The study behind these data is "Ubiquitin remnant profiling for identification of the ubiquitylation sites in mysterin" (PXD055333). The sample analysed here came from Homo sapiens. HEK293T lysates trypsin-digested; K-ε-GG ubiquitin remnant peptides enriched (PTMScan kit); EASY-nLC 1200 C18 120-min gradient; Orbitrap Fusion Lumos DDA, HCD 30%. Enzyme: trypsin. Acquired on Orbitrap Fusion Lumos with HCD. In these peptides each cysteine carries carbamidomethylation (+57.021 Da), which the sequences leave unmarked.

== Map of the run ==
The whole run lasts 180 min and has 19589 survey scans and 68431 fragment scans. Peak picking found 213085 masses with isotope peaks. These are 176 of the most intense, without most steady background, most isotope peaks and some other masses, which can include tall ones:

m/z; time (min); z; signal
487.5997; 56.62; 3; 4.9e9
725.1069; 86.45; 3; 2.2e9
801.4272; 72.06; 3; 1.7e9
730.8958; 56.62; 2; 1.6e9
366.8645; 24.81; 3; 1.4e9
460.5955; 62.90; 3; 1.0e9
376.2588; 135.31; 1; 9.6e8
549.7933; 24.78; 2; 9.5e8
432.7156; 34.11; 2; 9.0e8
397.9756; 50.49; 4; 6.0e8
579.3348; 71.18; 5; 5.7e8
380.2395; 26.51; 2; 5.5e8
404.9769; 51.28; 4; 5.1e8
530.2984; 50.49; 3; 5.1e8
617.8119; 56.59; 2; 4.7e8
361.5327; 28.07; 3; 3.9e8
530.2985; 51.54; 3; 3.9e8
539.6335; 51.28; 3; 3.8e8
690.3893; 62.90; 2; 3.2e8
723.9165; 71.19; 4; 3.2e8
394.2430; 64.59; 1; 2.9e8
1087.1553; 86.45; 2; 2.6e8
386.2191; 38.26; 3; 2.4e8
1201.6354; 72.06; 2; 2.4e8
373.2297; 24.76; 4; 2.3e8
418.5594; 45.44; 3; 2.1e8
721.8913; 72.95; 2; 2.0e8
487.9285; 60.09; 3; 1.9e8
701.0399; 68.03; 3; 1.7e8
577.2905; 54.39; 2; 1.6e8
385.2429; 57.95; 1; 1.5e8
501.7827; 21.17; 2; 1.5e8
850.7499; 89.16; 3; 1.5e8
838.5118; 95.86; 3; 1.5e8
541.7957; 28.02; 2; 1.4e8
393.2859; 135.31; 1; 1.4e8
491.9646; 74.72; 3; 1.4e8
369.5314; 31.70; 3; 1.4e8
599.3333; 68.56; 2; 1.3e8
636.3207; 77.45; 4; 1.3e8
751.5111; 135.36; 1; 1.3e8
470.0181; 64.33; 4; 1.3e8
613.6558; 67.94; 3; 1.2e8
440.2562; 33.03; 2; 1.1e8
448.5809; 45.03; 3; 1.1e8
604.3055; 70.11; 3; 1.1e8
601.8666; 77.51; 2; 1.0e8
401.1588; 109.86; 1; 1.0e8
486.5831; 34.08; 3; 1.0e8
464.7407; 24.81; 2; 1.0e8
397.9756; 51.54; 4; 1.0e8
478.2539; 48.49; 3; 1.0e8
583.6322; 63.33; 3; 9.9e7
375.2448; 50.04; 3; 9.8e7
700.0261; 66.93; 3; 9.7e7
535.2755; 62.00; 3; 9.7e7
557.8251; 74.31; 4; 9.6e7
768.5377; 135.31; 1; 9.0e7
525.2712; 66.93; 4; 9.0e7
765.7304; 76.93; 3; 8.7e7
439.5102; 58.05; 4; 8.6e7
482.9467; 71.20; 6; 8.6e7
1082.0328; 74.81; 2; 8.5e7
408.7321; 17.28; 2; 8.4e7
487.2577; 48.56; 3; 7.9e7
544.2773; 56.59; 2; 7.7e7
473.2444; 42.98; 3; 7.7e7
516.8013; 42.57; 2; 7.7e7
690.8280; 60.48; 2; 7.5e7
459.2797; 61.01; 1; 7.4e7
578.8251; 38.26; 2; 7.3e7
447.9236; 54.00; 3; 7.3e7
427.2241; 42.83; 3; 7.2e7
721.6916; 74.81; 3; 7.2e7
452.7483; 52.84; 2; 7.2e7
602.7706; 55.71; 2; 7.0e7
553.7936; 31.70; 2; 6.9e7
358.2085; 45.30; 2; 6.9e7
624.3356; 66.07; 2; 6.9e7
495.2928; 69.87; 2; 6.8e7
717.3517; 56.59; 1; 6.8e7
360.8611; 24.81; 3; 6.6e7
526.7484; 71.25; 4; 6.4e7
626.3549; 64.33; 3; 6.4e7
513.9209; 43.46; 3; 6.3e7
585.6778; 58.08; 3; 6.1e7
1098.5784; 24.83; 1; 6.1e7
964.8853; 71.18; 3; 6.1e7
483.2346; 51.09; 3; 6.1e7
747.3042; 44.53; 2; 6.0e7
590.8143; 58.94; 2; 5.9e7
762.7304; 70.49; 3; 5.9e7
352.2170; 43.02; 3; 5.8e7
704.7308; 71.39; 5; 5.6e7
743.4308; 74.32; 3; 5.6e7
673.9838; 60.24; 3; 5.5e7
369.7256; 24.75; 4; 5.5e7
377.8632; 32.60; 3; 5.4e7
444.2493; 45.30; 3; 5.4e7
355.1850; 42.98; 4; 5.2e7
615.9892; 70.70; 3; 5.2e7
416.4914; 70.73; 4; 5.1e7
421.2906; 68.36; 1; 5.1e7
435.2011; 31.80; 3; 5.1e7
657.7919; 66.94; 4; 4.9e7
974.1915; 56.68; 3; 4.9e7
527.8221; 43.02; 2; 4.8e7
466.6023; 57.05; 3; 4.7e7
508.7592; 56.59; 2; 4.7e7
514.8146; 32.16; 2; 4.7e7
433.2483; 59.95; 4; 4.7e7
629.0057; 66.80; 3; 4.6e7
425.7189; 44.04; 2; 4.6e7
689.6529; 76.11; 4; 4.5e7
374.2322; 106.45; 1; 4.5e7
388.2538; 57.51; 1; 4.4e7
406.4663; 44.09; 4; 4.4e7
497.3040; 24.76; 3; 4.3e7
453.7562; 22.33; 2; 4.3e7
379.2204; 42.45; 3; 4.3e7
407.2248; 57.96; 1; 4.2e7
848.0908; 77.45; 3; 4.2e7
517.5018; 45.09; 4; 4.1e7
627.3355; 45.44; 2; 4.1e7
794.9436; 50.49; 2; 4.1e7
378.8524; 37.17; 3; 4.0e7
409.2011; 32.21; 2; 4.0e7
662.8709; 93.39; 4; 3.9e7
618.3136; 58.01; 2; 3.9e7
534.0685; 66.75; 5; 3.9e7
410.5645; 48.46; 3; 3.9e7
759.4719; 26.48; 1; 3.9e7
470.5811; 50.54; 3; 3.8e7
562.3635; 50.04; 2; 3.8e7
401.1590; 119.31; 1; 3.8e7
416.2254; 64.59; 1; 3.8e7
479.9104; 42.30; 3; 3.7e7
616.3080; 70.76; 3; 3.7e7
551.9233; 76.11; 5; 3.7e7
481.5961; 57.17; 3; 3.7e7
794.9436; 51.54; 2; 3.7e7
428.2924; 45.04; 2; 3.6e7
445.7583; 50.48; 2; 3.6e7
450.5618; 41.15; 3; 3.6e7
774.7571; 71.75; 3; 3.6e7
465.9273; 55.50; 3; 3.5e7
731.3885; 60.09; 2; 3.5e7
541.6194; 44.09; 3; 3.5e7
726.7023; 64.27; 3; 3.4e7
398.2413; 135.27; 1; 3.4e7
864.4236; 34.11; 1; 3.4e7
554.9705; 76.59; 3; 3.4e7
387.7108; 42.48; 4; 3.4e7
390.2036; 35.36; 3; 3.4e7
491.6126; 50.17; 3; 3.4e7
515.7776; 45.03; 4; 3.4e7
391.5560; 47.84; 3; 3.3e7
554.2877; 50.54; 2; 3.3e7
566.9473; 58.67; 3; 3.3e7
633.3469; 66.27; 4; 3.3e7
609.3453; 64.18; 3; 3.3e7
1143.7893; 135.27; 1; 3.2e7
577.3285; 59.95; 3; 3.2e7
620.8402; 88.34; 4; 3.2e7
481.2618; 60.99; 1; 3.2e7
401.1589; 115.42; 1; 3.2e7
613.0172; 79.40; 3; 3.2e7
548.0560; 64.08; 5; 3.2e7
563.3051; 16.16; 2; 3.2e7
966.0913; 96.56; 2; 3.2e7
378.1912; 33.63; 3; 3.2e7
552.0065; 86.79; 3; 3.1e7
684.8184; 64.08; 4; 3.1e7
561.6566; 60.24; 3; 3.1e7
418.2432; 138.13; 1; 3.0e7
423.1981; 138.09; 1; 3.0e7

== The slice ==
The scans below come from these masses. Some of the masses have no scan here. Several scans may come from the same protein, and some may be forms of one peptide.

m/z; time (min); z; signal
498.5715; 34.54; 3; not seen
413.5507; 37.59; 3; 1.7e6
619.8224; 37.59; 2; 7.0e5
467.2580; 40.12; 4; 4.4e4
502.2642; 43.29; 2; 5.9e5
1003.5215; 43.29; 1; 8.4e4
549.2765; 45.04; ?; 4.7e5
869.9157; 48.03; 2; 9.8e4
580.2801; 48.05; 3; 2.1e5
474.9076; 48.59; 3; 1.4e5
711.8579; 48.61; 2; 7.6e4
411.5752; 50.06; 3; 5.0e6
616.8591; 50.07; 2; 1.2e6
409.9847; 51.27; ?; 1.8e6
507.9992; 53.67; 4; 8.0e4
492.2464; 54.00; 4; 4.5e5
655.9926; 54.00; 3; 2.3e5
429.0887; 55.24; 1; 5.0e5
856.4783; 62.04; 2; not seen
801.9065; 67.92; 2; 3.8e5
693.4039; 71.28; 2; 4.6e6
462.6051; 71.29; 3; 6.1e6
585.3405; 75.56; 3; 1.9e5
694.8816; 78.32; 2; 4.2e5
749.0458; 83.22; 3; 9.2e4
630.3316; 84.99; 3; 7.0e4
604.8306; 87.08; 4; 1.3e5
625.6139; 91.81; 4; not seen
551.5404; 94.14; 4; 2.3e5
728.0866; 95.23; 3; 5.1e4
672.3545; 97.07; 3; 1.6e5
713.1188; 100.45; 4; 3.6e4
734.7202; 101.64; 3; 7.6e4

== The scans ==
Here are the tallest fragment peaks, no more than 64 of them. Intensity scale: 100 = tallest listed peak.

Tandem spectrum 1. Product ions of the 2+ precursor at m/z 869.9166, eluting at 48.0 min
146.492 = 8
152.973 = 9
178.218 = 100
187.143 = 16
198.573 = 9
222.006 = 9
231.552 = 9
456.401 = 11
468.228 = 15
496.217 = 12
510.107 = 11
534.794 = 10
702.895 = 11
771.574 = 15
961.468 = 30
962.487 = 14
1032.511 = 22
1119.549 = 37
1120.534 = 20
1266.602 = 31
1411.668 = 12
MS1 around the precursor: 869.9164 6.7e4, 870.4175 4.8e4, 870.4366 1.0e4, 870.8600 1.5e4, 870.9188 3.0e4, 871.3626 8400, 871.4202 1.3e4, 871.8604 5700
Peptide call: TLEEFSAGEQK(gg)TER
Est. probability: 90%
Matched peaks: {"187.143": "a(2)", "961.468": "y(7)", "1032.511": "y(8)", "1119.549": "y(9)", "1266.602": "y(10)"}

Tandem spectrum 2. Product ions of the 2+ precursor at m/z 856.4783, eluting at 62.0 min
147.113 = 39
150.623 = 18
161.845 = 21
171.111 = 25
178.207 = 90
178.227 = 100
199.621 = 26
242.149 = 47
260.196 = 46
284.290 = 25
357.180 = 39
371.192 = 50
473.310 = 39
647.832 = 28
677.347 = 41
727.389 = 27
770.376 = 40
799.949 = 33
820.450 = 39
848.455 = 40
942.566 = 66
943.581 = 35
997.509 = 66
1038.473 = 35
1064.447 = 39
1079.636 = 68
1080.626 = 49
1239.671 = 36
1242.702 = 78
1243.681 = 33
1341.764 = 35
Peptide call: IGAEVYHNLK(gg)NVIK
Est. probability: 99%
Matched peaks: {"147.113": "y(1)", "171.111": "b(2)", "242.149": "b(3)", "260.196": "y(2)", "371.192": "b(4)", "473.310": "y(4)", "677.347": "b(11)++", "727.389": "y(11)-NH3++", "770.376": "b(7)", "799.949": "y(13)++", "942.566": "y(7)", "997.509": "b(9)", "1079.636": "y(8)", "1239.671": "b(10)", "1242.702": "y(9)", "1341.764": "y(10)"}

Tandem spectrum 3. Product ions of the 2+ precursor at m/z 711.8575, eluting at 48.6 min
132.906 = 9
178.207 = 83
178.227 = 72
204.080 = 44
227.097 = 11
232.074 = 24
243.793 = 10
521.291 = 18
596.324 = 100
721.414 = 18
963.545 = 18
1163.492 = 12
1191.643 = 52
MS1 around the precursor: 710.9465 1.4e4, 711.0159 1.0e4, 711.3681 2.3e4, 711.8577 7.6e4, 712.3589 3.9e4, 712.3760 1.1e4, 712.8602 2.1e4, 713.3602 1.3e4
Peptide call: CAPMK(gg)SISSSLK
Est. probability: 90%
Matched peaks: {"204.080": "a(2)", "232.074": "b(2)", "521.291": "y(5)", "596.324": "y(10)++", "721.414": "y(7)", "963.545": "y(8)", "1191.643": "y(10)"}

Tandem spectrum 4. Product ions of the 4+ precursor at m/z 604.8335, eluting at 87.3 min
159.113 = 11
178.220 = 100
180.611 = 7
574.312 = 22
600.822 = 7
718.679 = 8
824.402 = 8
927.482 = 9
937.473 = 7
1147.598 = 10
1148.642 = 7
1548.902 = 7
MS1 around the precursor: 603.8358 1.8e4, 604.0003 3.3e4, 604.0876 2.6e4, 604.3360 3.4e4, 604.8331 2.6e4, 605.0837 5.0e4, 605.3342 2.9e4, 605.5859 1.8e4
Peptide call: SVTLK(gg)DLDVALPIIENYKDR
Est. probability: 60%
Matched peaks: {"159.113": "a(2)", "574.312": "y(9)++", "824.402": "y(6)", "937.473": "y(7)", "1147.598": "y(9)"}

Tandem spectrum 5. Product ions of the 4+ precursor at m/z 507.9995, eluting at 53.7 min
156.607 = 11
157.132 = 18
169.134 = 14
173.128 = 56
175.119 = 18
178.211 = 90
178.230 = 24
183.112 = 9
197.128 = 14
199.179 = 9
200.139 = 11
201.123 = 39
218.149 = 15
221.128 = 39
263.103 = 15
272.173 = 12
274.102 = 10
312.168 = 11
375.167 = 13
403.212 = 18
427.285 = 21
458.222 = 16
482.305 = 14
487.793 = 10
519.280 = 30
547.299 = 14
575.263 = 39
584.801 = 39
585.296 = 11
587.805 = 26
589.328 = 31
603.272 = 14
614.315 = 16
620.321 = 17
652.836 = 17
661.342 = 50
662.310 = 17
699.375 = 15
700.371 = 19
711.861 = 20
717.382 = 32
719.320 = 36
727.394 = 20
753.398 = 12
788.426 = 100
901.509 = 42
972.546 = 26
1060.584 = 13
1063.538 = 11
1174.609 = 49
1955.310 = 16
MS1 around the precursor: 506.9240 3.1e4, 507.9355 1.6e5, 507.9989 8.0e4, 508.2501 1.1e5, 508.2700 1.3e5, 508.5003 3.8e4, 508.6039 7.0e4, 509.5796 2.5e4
Peptide call: YK(gg)HALPVGGMAAGSGDMPR
Est. probability: 99%
Matched peaks: {"175.119": "y(1)", "272.173": "y(2)", "403.212": "y(3)", "519.280": "b(9)++", "575.263": "y(5)", "584.801": "b(10)++", "603.272": "y(13)++", "614.315": "b(4)", "620.321": "b(11)++", "719.320": "y(7)", "727.394": "b(5)"}

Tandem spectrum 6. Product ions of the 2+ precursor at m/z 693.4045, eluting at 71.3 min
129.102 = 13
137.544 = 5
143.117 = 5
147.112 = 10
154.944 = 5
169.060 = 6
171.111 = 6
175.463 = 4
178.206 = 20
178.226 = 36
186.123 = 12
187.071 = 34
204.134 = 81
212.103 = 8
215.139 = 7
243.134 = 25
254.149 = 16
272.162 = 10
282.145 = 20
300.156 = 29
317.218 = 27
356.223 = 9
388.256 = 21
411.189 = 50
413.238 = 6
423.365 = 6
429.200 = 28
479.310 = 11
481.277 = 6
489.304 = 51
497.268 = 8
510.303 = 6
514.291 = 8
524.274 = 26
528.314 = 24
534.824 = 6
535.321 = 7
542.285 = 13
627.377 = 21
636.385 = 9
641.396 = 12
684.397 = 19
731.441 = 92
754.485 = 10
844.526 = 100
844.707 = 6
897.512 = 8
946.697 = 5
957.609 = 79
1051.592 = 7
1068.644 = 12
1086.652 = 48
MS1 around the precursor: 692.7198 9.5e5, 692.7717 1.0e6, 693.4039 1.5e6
Peptide call: EGLELLK(gg)TAIGK
Est. probability: 99%
Matched peaks: {"129.102": "y(1)-H2O", "143.117": "GL-CO internal", "147.112": "y(1)", "169.060": "b(2)-H2O", "171.111": "GL internal", "186.123": "y(2)-H2O", "187.071": "b(2)", "204.134": "y(2)", "215.139": "LE-CO internal", "243.134": "LE internal", "272.162": "a(3)", "282.145": "b(3)-H2O", "300.156": "b(3)", "317.218": "y(3)", "388.256": "y(4)", "411.189": "b(4)-H2O", "413.238": "GLEL internal", "429.200": "b(4)", "479.310": "y(8)++", "489.304": "y(5)", "514.291": "a(5)", "524.274": "b(5)-H2O", "528.314": "LK(gg)TA internal", "534.824": "y(9)-H2O++", "535.321": "y(9)-NH3++", "542.285": "b(5)", "684.397": "prec-H2O++", "731.441": "y(6)", "844.526": "y(7)", "897.512": "b(7)", "957.609": "y(8)", "1068.644": "y(9)-H2O", "1086.652": "y(9)"}

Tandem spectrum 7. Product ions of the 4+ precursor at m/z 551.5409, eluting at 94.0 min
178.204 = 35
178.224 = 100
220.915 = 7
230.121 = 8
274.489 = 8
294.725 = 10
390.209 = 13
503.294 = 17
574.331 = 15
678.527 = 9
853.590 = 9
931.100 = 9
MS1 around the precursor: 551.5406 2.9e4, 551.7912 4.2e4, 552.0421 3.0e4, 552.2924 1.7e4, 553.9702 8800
Peptide call: MDKVGDALEEVLSK(gg)ALSQR
Est. probability: 35%
Competing matches: MDK(gg)VGDALEEVLSKALSQR - 20%
Same sequence; the site is what is uncertain.
Matched peaks (best match): {"390.209": "y(3)", "503.294": "y(4)", "574.331": "y(5)"}

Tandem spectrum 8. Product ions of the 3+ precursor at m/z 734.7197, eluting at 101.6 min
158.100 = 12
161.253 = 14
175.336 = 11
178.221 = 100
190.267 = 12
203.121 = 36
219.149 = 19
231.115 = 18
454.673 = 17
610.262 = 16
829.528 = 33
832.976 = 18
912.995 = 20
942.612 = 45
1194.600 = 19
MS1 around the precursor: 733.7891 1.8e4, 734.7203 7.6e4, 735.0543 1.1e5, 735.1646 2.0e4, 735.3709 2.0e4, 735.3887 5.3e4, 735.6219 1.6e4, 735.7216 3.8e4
Peptide call: MVFCPYYDAILSK(gg)ILVR
Est. probability: 90%
Matched peaks: {"203.121": "a(2)", "231.115": "b(2)", "829.528": "y(6)", "832.976": "y(13)++", "912.995": "y(14)++", "942.612": "y(7)"}

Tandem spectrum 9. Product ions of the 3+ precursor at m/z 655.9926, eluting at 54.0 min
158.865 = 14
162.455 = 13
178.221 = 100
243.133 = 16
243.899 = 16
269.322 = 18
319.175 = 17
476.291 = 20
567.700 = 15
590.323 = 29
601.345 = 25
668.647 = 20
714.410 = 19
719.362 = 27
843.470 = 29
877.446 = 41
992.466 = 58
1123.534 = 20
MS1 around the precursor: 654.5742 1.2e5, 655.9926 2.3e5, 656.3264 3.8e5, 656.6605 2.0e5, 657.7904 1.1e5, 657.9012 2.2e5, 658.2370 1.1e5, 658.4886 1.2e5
Peptide call: IDKLMIEMDGTENK(gg)SK
Est. probability: 95%
Competing matches: IDKLMIEMDGTENKSK(gg) - 5%
Same sequence; the site is what is uncertain.
Matched peaks (best match): {"243.133": "IE internal", "476.291": "y(3)", "590.323": "y(4)", "601.345": "b(5)", "714.410": "b(6)", "719.362": "y(5)", "843.470": "b(7)", "877.446": "y(7)", "992.466": "y(8)"}

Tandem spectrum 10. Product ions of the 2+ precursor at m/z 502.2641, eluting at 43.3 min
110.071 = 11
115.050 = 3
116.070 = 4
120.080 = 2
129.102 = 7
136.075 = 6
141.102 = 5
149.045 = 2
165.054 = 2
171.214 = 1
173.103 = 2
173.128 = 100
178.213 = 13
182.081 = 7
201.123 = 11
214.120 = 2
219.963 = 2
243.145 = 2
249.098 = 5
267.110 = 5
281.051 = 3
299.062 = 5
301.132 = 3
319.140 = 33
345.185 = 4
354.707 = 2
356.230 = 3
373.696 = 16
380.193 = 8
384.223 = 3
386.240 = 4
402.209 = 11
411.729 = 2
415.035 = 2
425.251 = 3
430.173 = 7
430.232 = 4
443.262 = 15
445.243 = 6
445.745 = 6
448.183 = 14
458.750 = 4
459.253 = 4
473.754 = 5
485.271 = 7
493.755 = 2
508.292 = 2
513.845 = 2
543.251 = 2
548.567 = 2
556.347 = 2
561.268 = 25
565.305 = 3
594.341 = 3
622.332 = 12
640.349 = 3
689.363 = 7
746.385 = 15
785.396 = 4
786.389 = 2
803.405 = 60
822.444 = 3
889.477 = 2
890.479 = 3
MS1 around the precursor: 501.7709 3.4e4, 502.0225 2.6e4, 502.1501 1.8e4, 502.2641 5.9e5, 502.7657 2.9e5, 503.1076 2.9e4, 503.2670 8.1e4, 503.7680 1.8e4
Peptide call: SLK(gg)LEHY
Est. probability: 99%
Matched peaks: {"110.071": "Imm-H", "136.075": "Imm-Y", "173.128": "a(2)", "182.081": "y(1)", "201.123": "b(2)", "249.098": "EH-H2O internal", "267.110": "EH internal", "301.132": "y(2)-H2O", "319.140": "y(2)", "356.230": "LK(gg) internal", "380.193": "LEH internal", "402.209": "y(5)++", "411.729": "b(6)++", "425.251": "b(3)-H2O", "430.173": "y(3)-H2O", "443.262": "b(3)", "448.183": "y(3)", "458.750": "y(6)++", "459.253": "y(6)++ isotope", "485.271": "K(gg)LE internal", "493.755": "prec-NH3++", "543.251": "y(4)-H2O", "556.347": "b(4)", "561.268": "y(4)", "622.332": "K(gg)LEH internal", "785.396": "y(5)-H2O", "803.405": "y(5)", "822.444": "b(6)"}

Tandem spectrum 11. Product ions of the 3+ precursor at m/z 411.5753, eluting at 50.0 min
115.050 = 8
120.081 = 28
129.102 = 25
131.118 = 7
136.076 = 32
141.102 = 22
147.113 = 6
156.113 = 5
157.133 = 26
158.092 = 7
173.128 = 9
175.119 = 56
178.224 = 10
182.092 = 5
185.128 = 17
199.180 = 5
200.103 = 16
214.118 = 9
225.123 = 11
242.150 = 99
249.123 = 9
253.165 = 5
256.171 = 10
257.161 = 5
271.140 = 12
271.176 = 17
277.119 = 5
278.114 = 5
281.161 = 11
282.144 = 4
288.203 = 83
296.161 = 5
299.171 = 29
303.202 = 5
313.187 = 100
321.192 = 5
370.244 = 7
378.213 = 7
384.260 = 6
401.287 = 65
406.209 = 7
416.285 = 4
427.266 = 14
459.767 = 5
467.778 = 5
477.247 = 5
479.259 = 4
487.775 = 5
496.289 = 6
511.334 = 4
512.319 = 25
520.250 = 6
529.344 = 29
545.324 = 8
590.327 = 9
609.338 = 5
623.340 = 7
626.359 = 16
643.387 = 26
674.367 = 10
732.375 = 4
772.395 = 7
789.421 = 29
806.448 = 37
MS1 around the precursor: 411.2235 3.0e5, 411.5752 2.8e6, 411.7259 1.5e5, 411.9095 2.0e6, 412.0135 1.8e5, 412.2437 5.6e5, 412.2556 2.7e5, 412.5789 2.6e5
Peptide call: LAK(gg)YNQLLR
Est. probability: 99%
Matched peaks: {"136.076": "Imm-Y", "157.133": "a(2)", "158.092": "y(1)-NH3", "175.119": "y(1)", "185.128": "b(2)", "242.150": "QL internal", "271.176": "y(2)-NH3", "278.114": "YN internal", "288.203": "y(2)", "378.213": "K(gg)Y-CO internal", "384.260": "y(3)-NH3", "401.287": "y(3)", "406.209": "K(gg)Y internal", "427.266": "b(3)", "477.247": "AK(gg)Y internal", "511.334": "y(4)-H2O", "512.319": "y(4)-NH3", "520.250": "K(gg)YN internal", "529.344": "y(4)", "590.327": "b(4)", "626.359": "y(5)-NH3", "643.387": "y(5)", "789.421": "y(6)-NH3", "806.448": "y(6)"}

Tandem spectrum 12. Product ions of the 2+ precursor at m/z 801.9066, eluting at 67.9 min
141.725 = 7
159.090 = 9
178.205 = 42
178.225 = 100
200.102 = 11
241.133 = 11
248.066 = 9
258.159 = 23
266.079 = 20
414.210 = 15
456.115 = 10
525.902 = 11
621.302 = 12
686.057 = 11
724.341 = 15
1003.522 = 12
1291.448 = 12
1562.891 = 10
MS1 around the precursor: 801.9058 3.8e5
Peptide call: WVQAQGALQK(gg)LCS
Est. probability: 90%
Matched peaks: {"159.090": "Imm-W", "248.066": "y(2)-H2O", "258.159": "a(2)", "266.079": "y(2)", "414.210": "b(3)", "621.302": "y(4)", "724.341": "b(7)-NH3"}

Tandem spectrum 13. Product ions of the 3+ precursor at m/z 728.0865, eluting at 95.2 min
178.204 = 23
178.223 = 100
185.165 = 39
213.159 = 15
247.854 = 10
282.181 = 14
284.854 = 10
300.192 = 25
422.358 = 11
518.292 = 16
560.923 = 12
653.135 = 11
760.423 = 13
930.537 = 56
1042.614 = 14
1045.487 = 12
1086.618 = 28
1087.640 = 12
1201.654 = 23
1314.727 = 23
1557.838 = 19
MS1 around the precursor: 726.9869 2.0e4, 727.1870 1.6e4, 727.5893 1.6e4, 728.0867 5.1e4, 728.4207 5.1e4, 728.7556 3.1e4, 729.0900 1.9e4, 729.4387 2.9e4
Peptide call: VLSVLLNELDGVGLK(gg)TIER
Est. probability: 99%
Matched peaks: {"185.165": "a(2)", "213.159": "b(2)", "282.181": "b(3)-H2O", "300.192": "b(3)", "518.292": "y(4)", "760.423": "y(5)", "930.537": "y(7)", "1086.618": "y(9)", "1201.654": "y(10)", "1314.727": "y(11)", "1557.838": "y(13)"}

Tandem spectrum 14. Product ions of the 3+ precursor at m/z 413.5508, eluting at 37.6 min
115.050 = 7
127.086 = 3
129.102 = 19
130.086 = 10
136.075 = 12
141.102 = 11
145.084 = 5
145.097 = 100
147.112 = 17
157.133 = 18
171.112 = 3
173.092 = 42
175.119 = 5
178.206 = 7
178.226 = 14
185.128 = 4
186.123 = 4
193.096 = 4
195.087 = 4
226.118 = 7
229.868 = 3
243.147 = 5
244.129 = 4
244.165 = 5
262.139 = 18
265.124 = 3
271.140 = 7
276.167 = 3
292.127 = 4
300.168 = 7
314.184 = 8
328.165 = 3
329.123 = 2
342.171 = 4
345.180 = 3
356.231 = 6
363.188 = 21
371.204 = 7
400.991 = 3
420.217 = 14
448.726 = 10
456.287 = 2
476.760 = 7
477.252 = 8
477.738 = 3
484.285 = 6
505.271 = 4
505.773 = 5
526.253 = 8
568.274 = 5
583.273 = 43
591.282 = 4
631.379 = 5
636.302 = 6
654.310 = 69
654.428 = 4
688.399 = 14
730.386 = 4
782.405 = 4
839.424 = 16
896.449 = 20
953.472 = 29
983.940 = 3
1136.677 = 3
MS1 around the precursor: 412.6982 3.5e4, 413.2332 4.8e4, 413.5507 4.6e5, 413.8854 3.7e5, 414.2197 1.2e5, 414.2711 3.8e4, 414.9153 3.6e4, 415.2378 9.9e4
Peptide call: TAIGK(gg)AGYTDK
Est. probability: 99%
Matched peaks: {"129.102": "y(1)-H2O", "130.086": "y(1)-NH3", "136.075": "Imm-Y", "145.097": "a(2)", "147.112": "y(1)", "157.133": "AI-CO internal", "171.112": "IG internal", "173.092": "b(2)", "185.128": "AI internal", "244.129": "y(2)-H2O", "262.139": "y(2)", "292.127": "AGY internal", "300.168": "GK(gg) internal", "314.184": "K(gg)A internal", "345.180": "y(3)-H2O", "363.188": "y(3)", "371.204": "GK(gg)A internal", "448.726": "y(7)++", "484.285": "AIGK(gg) internal", "526.253": "y(4)", "583.273": "y(5)", "636.302": "y(6)-H2O", "654.310": "y(6)", "896.449": "y(7)", "953.472": "y(8)"}

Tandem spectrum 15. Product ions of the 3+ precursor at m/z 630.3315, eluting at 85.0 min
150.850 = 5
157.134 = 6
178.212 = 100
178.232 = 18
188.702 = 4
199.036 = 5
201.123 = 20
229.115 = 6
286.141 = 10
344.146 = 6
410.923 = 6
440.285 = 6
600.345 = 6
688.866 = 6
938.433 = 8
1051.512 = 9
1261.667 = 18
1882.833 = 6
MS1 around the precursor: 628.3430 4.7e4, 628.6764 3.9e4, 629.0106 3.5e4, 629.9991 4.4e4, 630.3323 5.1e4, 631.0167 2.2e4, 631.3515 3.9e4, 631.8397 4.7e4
Peptide call: DLDVALPIIENYK(gg)DR picked at isotope +1
Est. probability: 85%
Matched peaks: {"201.123": "a(2)", "229.115": "b(2)", "286.141": "DVA internal", "344.146": "b(3)", "938.433": "y(6)", "1051.512": "y(7)", "1261.667": "y(9)"}

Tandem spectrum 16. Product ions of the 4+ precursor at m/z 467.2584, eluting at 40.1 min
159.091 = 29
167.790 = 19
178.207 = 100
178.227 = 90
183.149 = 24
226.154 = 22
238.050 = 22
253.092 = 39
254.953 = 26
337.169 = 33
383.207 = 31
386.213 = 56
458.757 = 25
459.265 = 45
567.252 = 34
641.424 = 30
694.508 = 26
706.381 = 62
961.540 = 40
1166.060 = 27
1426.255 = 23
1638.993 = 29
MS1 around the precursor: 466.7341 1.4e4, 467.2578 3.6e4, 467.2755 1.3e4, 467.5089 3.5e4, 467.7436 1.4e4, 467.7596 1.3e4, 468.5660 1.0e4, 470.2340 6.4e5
Peptide call: DHSVQLPKPVHK(gg)PNR
Est. probability: 90%
Matched peaks: {"253.092": "b(2)", "383.207": "y(5)++", "386.213": "y(3)", "567.252": "b(5)", "961.540": "y(7)"}

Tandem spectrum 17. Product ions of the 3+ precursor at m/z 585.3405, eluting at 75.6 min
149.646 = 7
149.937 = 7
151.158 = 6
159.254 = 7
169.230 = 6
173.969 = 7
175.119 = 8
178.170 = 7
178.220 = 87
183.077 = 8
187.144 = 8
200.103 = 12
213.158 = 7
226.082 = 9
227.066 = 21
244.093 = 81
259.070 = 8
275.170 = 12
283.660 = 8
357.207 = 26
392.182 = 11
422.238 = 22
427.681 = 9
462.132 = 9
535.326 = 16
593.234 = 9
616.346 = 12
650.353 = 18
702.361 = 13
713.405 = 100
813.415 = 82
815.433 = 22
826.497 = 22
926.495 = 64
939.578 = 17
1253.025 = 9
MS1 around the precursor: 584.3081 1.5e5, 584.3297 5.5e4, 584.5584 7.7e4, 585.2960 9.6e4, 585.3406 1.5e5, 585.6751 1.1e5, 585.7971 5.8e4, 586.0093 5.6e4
Peptide call: AQFLQNLLLPQAK(gg)R
Est. probability: 99%
Matched peaks: {"175.119": "y(1)", "183.077": "b(2)-NH3", "200.103": "b(2)", "357.207": "y(5)++", "616.346": "y(4)", "702.361": "b(6)", "713.405": "y(5)", "815.433": "b(7)", "826.497": "y(6)", "939.578": "y(7)"}

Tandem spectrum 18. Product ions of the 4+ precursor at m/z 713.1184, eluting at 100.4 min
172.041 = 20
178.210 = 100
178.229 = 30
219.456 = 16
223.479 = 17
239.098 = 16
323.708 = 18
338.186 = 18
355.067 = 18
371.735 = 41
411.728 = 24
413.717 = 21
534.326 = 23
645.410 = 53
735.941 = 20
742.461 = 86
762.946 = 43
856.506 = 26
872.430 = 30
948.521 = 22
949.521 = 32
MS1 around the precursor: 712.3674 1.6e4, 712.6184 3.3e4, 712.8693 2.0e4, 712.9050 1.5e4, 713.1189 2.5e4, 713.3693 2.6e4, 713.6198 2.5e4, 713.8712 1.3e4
Peptide call: ESIKDLADYASK(gg)NLEAMNPPLFLR
Est. probability: 50%
Competing matches: ESIK(gg)DLADYASKNLEAMNPPLFLR - 10%
Same sequence; the site is what is uncertain.
Matched peaks (best match): {"371.735": "y(6)++", "645.410": "y(5)", "742.461": "y(6)", "856.506": "y(7)", "872.430": "b(8)"}

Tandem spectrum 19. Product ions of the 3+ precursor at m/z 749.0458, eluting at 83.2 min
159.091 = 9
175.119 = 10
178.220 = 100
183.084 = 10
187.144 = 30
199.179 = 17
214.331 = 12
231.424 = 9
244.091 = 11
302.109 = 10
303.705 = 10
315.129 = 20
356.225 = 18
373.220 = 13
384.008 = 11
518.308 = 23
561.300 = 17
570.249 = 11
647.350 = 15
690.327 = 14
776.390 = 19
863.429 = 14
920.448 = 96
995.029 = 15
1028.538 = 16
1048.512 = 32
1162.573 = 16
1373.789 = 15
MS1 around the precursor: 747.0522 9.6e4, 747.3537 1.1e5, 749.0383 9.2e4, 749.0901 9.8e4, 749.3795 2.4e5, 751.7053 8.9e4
Peptide call: ENALK(gg)IWDLQGSEEPVFR
Est. probability: 99%
Matched peaks: {"159.091": "Imm-W", "175.119": "y(1)", "244.091": "b(2)", "315.129": "b(3)", "518.308": "y(4)", "647.350": "y(5)", "776.390": "y(6)", "863.429": "y(7)", "920.448": "y(8)", "1048.512": "y(9)"}

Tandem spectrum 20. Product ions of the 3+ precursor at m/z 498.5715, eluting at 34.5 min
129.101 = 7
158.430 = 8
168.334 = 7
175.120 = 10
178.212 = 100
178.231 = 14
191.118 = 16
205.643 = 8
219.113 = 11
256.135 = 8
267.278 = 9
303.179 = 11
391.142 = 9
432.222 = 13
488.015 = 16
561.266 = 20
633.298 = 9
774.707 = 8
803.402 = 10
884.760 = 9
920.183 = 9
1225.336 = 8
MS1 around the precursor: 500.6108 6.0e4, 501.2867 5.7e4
Peptide call: FAGTGEQK(gg)EEQR
Est. probability: 99%
Matched peaks: {"175.120": "y(1)", "191.118": "a(2)", "219.113": "b(2)", "303.179": "y(2)", "432.222": "y(3)", "561.266": "y(4)", "803.402": "y(5)"}

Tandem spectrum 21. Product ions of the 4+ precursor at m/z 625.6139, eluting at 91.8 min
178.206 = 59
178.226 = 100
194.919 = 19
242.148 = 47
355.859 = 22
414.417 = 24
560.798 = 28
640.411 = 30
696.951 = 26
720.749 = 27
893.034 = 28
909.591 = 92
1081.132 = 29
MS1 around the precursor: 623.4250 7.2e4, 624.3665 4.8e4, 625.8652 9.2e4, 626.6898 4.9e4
Peptide call: IQVPDYYDIIK(gg)KPIALNIIR
Est. probability: 35%
Competing matches: IQVPDYYDIIKK(gg)PIALNIIR - 25%
Same sequence; the site is what is uncertain.
Matched peaks (best match): {"242.148": "b(2)", "640.411": "y(10)++", "696.951": "y(11)++", "909.591": "y(8)"}

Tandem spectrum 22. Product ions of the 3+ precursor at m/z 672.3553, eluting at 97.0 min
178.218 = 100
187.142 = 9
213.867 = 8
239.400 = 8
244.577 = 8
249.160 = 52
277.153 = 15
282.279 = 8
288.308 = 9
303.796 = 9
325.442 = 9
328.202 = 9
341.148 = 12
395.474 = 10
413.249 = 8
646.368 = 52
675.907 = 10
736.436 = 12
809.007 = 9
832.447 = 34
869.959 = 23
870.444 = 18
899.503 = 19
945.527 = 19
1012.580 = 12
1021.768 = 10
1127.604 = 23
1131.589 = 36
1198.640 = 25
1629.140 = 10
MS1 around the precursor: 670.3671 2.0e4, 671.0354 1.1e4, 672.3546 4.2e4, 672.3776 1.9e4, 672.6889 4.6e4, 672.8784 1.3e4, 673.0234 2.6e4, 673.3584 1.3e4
Peptide call: YISPDQLADLYK(gg)SFIK
Est. probability: 80%
Competing matches: YISPDQLADLYKSFIK(gg) - 10%
Same sequence; the site is what is uncertain.
Matched peaks (best match): {"249.160": "a(2)", "277.153": "b(2)", "736.436": "y(5)", "869.959": "y(14)++", "870.444": "b(8)-H2O", "899.503": "y(6)", "1012.580": "y(7)", "1127.604": "y(8)", "1198.640": "y(9)"}

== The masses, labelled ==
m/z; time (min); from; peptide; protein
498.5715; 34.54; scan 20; FAGTGEQK(gg)EEQR; TATDN3
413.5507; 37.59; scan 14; TAIGK(gg)AGYTDK; ENO1
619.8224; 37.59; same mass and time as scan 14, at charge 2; TAIGK(gg)AGYTDK; ENO1
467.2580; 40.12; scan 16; DHSVQLPKPVHK(gg)PNR; BAZ1A
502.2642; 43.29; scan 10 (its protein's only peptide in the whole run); SLK(gg)LEHY; CD151 (rests on one peptide)
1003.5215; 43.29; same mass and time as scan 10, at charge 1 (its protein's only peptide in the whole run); SLK(gg)LEHY; CD151 (rests on one peptide)
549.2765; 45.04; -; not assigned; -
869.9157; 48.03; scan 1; TLEEFSAGEQK(gg)TER; GADD45A
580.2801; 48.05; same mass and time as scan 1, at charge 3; TLEEFSAGEQK(gg)TER; GADD45A
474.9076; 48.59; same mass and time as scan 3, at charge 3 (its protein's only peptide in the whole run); CAPMK(gg)SISSSLK; TMEM184B (rests on one peptide)
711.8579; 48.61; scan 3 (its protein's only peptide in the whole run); CAPMK(gg)SISSSLK; TMEM184B (rests on one peptide)
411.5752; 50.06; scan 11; LAK(gg)YNQLLR; ENO1
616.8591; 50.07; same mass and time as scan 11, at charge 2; LAK(gg)YNQLLR; ENO1
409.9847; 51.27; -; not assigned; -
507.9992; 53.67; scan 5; YK(gg)HALPVGGMAAGSGDMPR; TCP11L1
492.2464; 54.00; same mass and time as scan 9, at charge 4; IDKLMIEMDGTENK(gg)SK (site uncertain); ENO1
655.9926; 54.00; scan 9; IDKLMIEMDGTENK(gg)SK (site uncertain); ENO1
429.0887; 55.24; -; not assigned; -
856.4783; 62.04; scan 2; IGAEVYHNLK(gg)NVIK; ENO1
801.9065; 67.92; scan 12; WVQAQGALQK(gg)LCS; HAUS5
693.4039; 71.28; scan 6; EGLELLK(gg)TAIGK; ENO1
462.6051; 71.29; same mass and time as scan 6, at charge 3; EGLELLK(gg)TAIGK; ENO1
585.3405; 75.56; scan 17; AQFLQNLLLPQAK(gg)R; HAUS5
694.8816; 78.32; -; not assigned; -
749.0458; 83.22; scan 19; ENALK(gg)IWDLQGSEEPVFR; WDR74
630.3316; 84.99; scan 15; DLDVALPIIENYK(gg)DR picked at isotope +1; TATDN3
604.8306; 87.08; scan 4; SVTLK(gg)DLDVALPIIENYKDR (uncertain); TATDN3, if the peptide is right
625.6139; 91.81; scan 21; IQVPDYYDIIK(gg)KPIALNIIR (only a guess); BAZ1A, if the peptide is right
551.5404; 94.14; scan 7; MDKVGDALEEVLSK(gg)ALSQR (only a guess); GADD45A, if the peptide is right
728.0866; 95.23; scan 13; VLSVLLNELDGVGLK(gg)TIER; AFG2B
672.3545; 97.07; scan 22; YISPDQLADLYK(gg)SFIK (site uncertain); ENO1
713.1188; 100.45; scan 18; ESIKDLADYASK(gg)NLEAMNPPLFLR (only a guess); UBE4A, if the peptide is right
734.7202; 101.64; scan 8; MVFCPYYDAILSK(gg)ILVR; TCP11L1

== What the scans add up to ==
- Scans 2, 6, 9, 11, 14 and 22: 6 peptides of Alpha-enolase (ENO1, P06733). These scans cover residues 90-105, 184-197, 222-239, 270-285 and 404-412 of its 434 residues.
- Scans 5 and 8: 2 peptides of T-complex protein 11-like protein 1 (TCP11L1, Q9NUJ3). These scans cover residues 280-298 and 492-508 of its 509 residues.
- Scans 12 and 17: 2 peptides of HAUS augmin-like complex subunit 5 (HAUS5, O94927). These scans cover residues 196-209 and 621-633 of its 633 residues.
- Scans 15 and 20: 2 peptides of Deoxyribonuclease TATDN3 (TATDN3, Q17R31). These scans cover residues 87-101 and 116-127 of its 274 residues. Scan 4 may belong here too.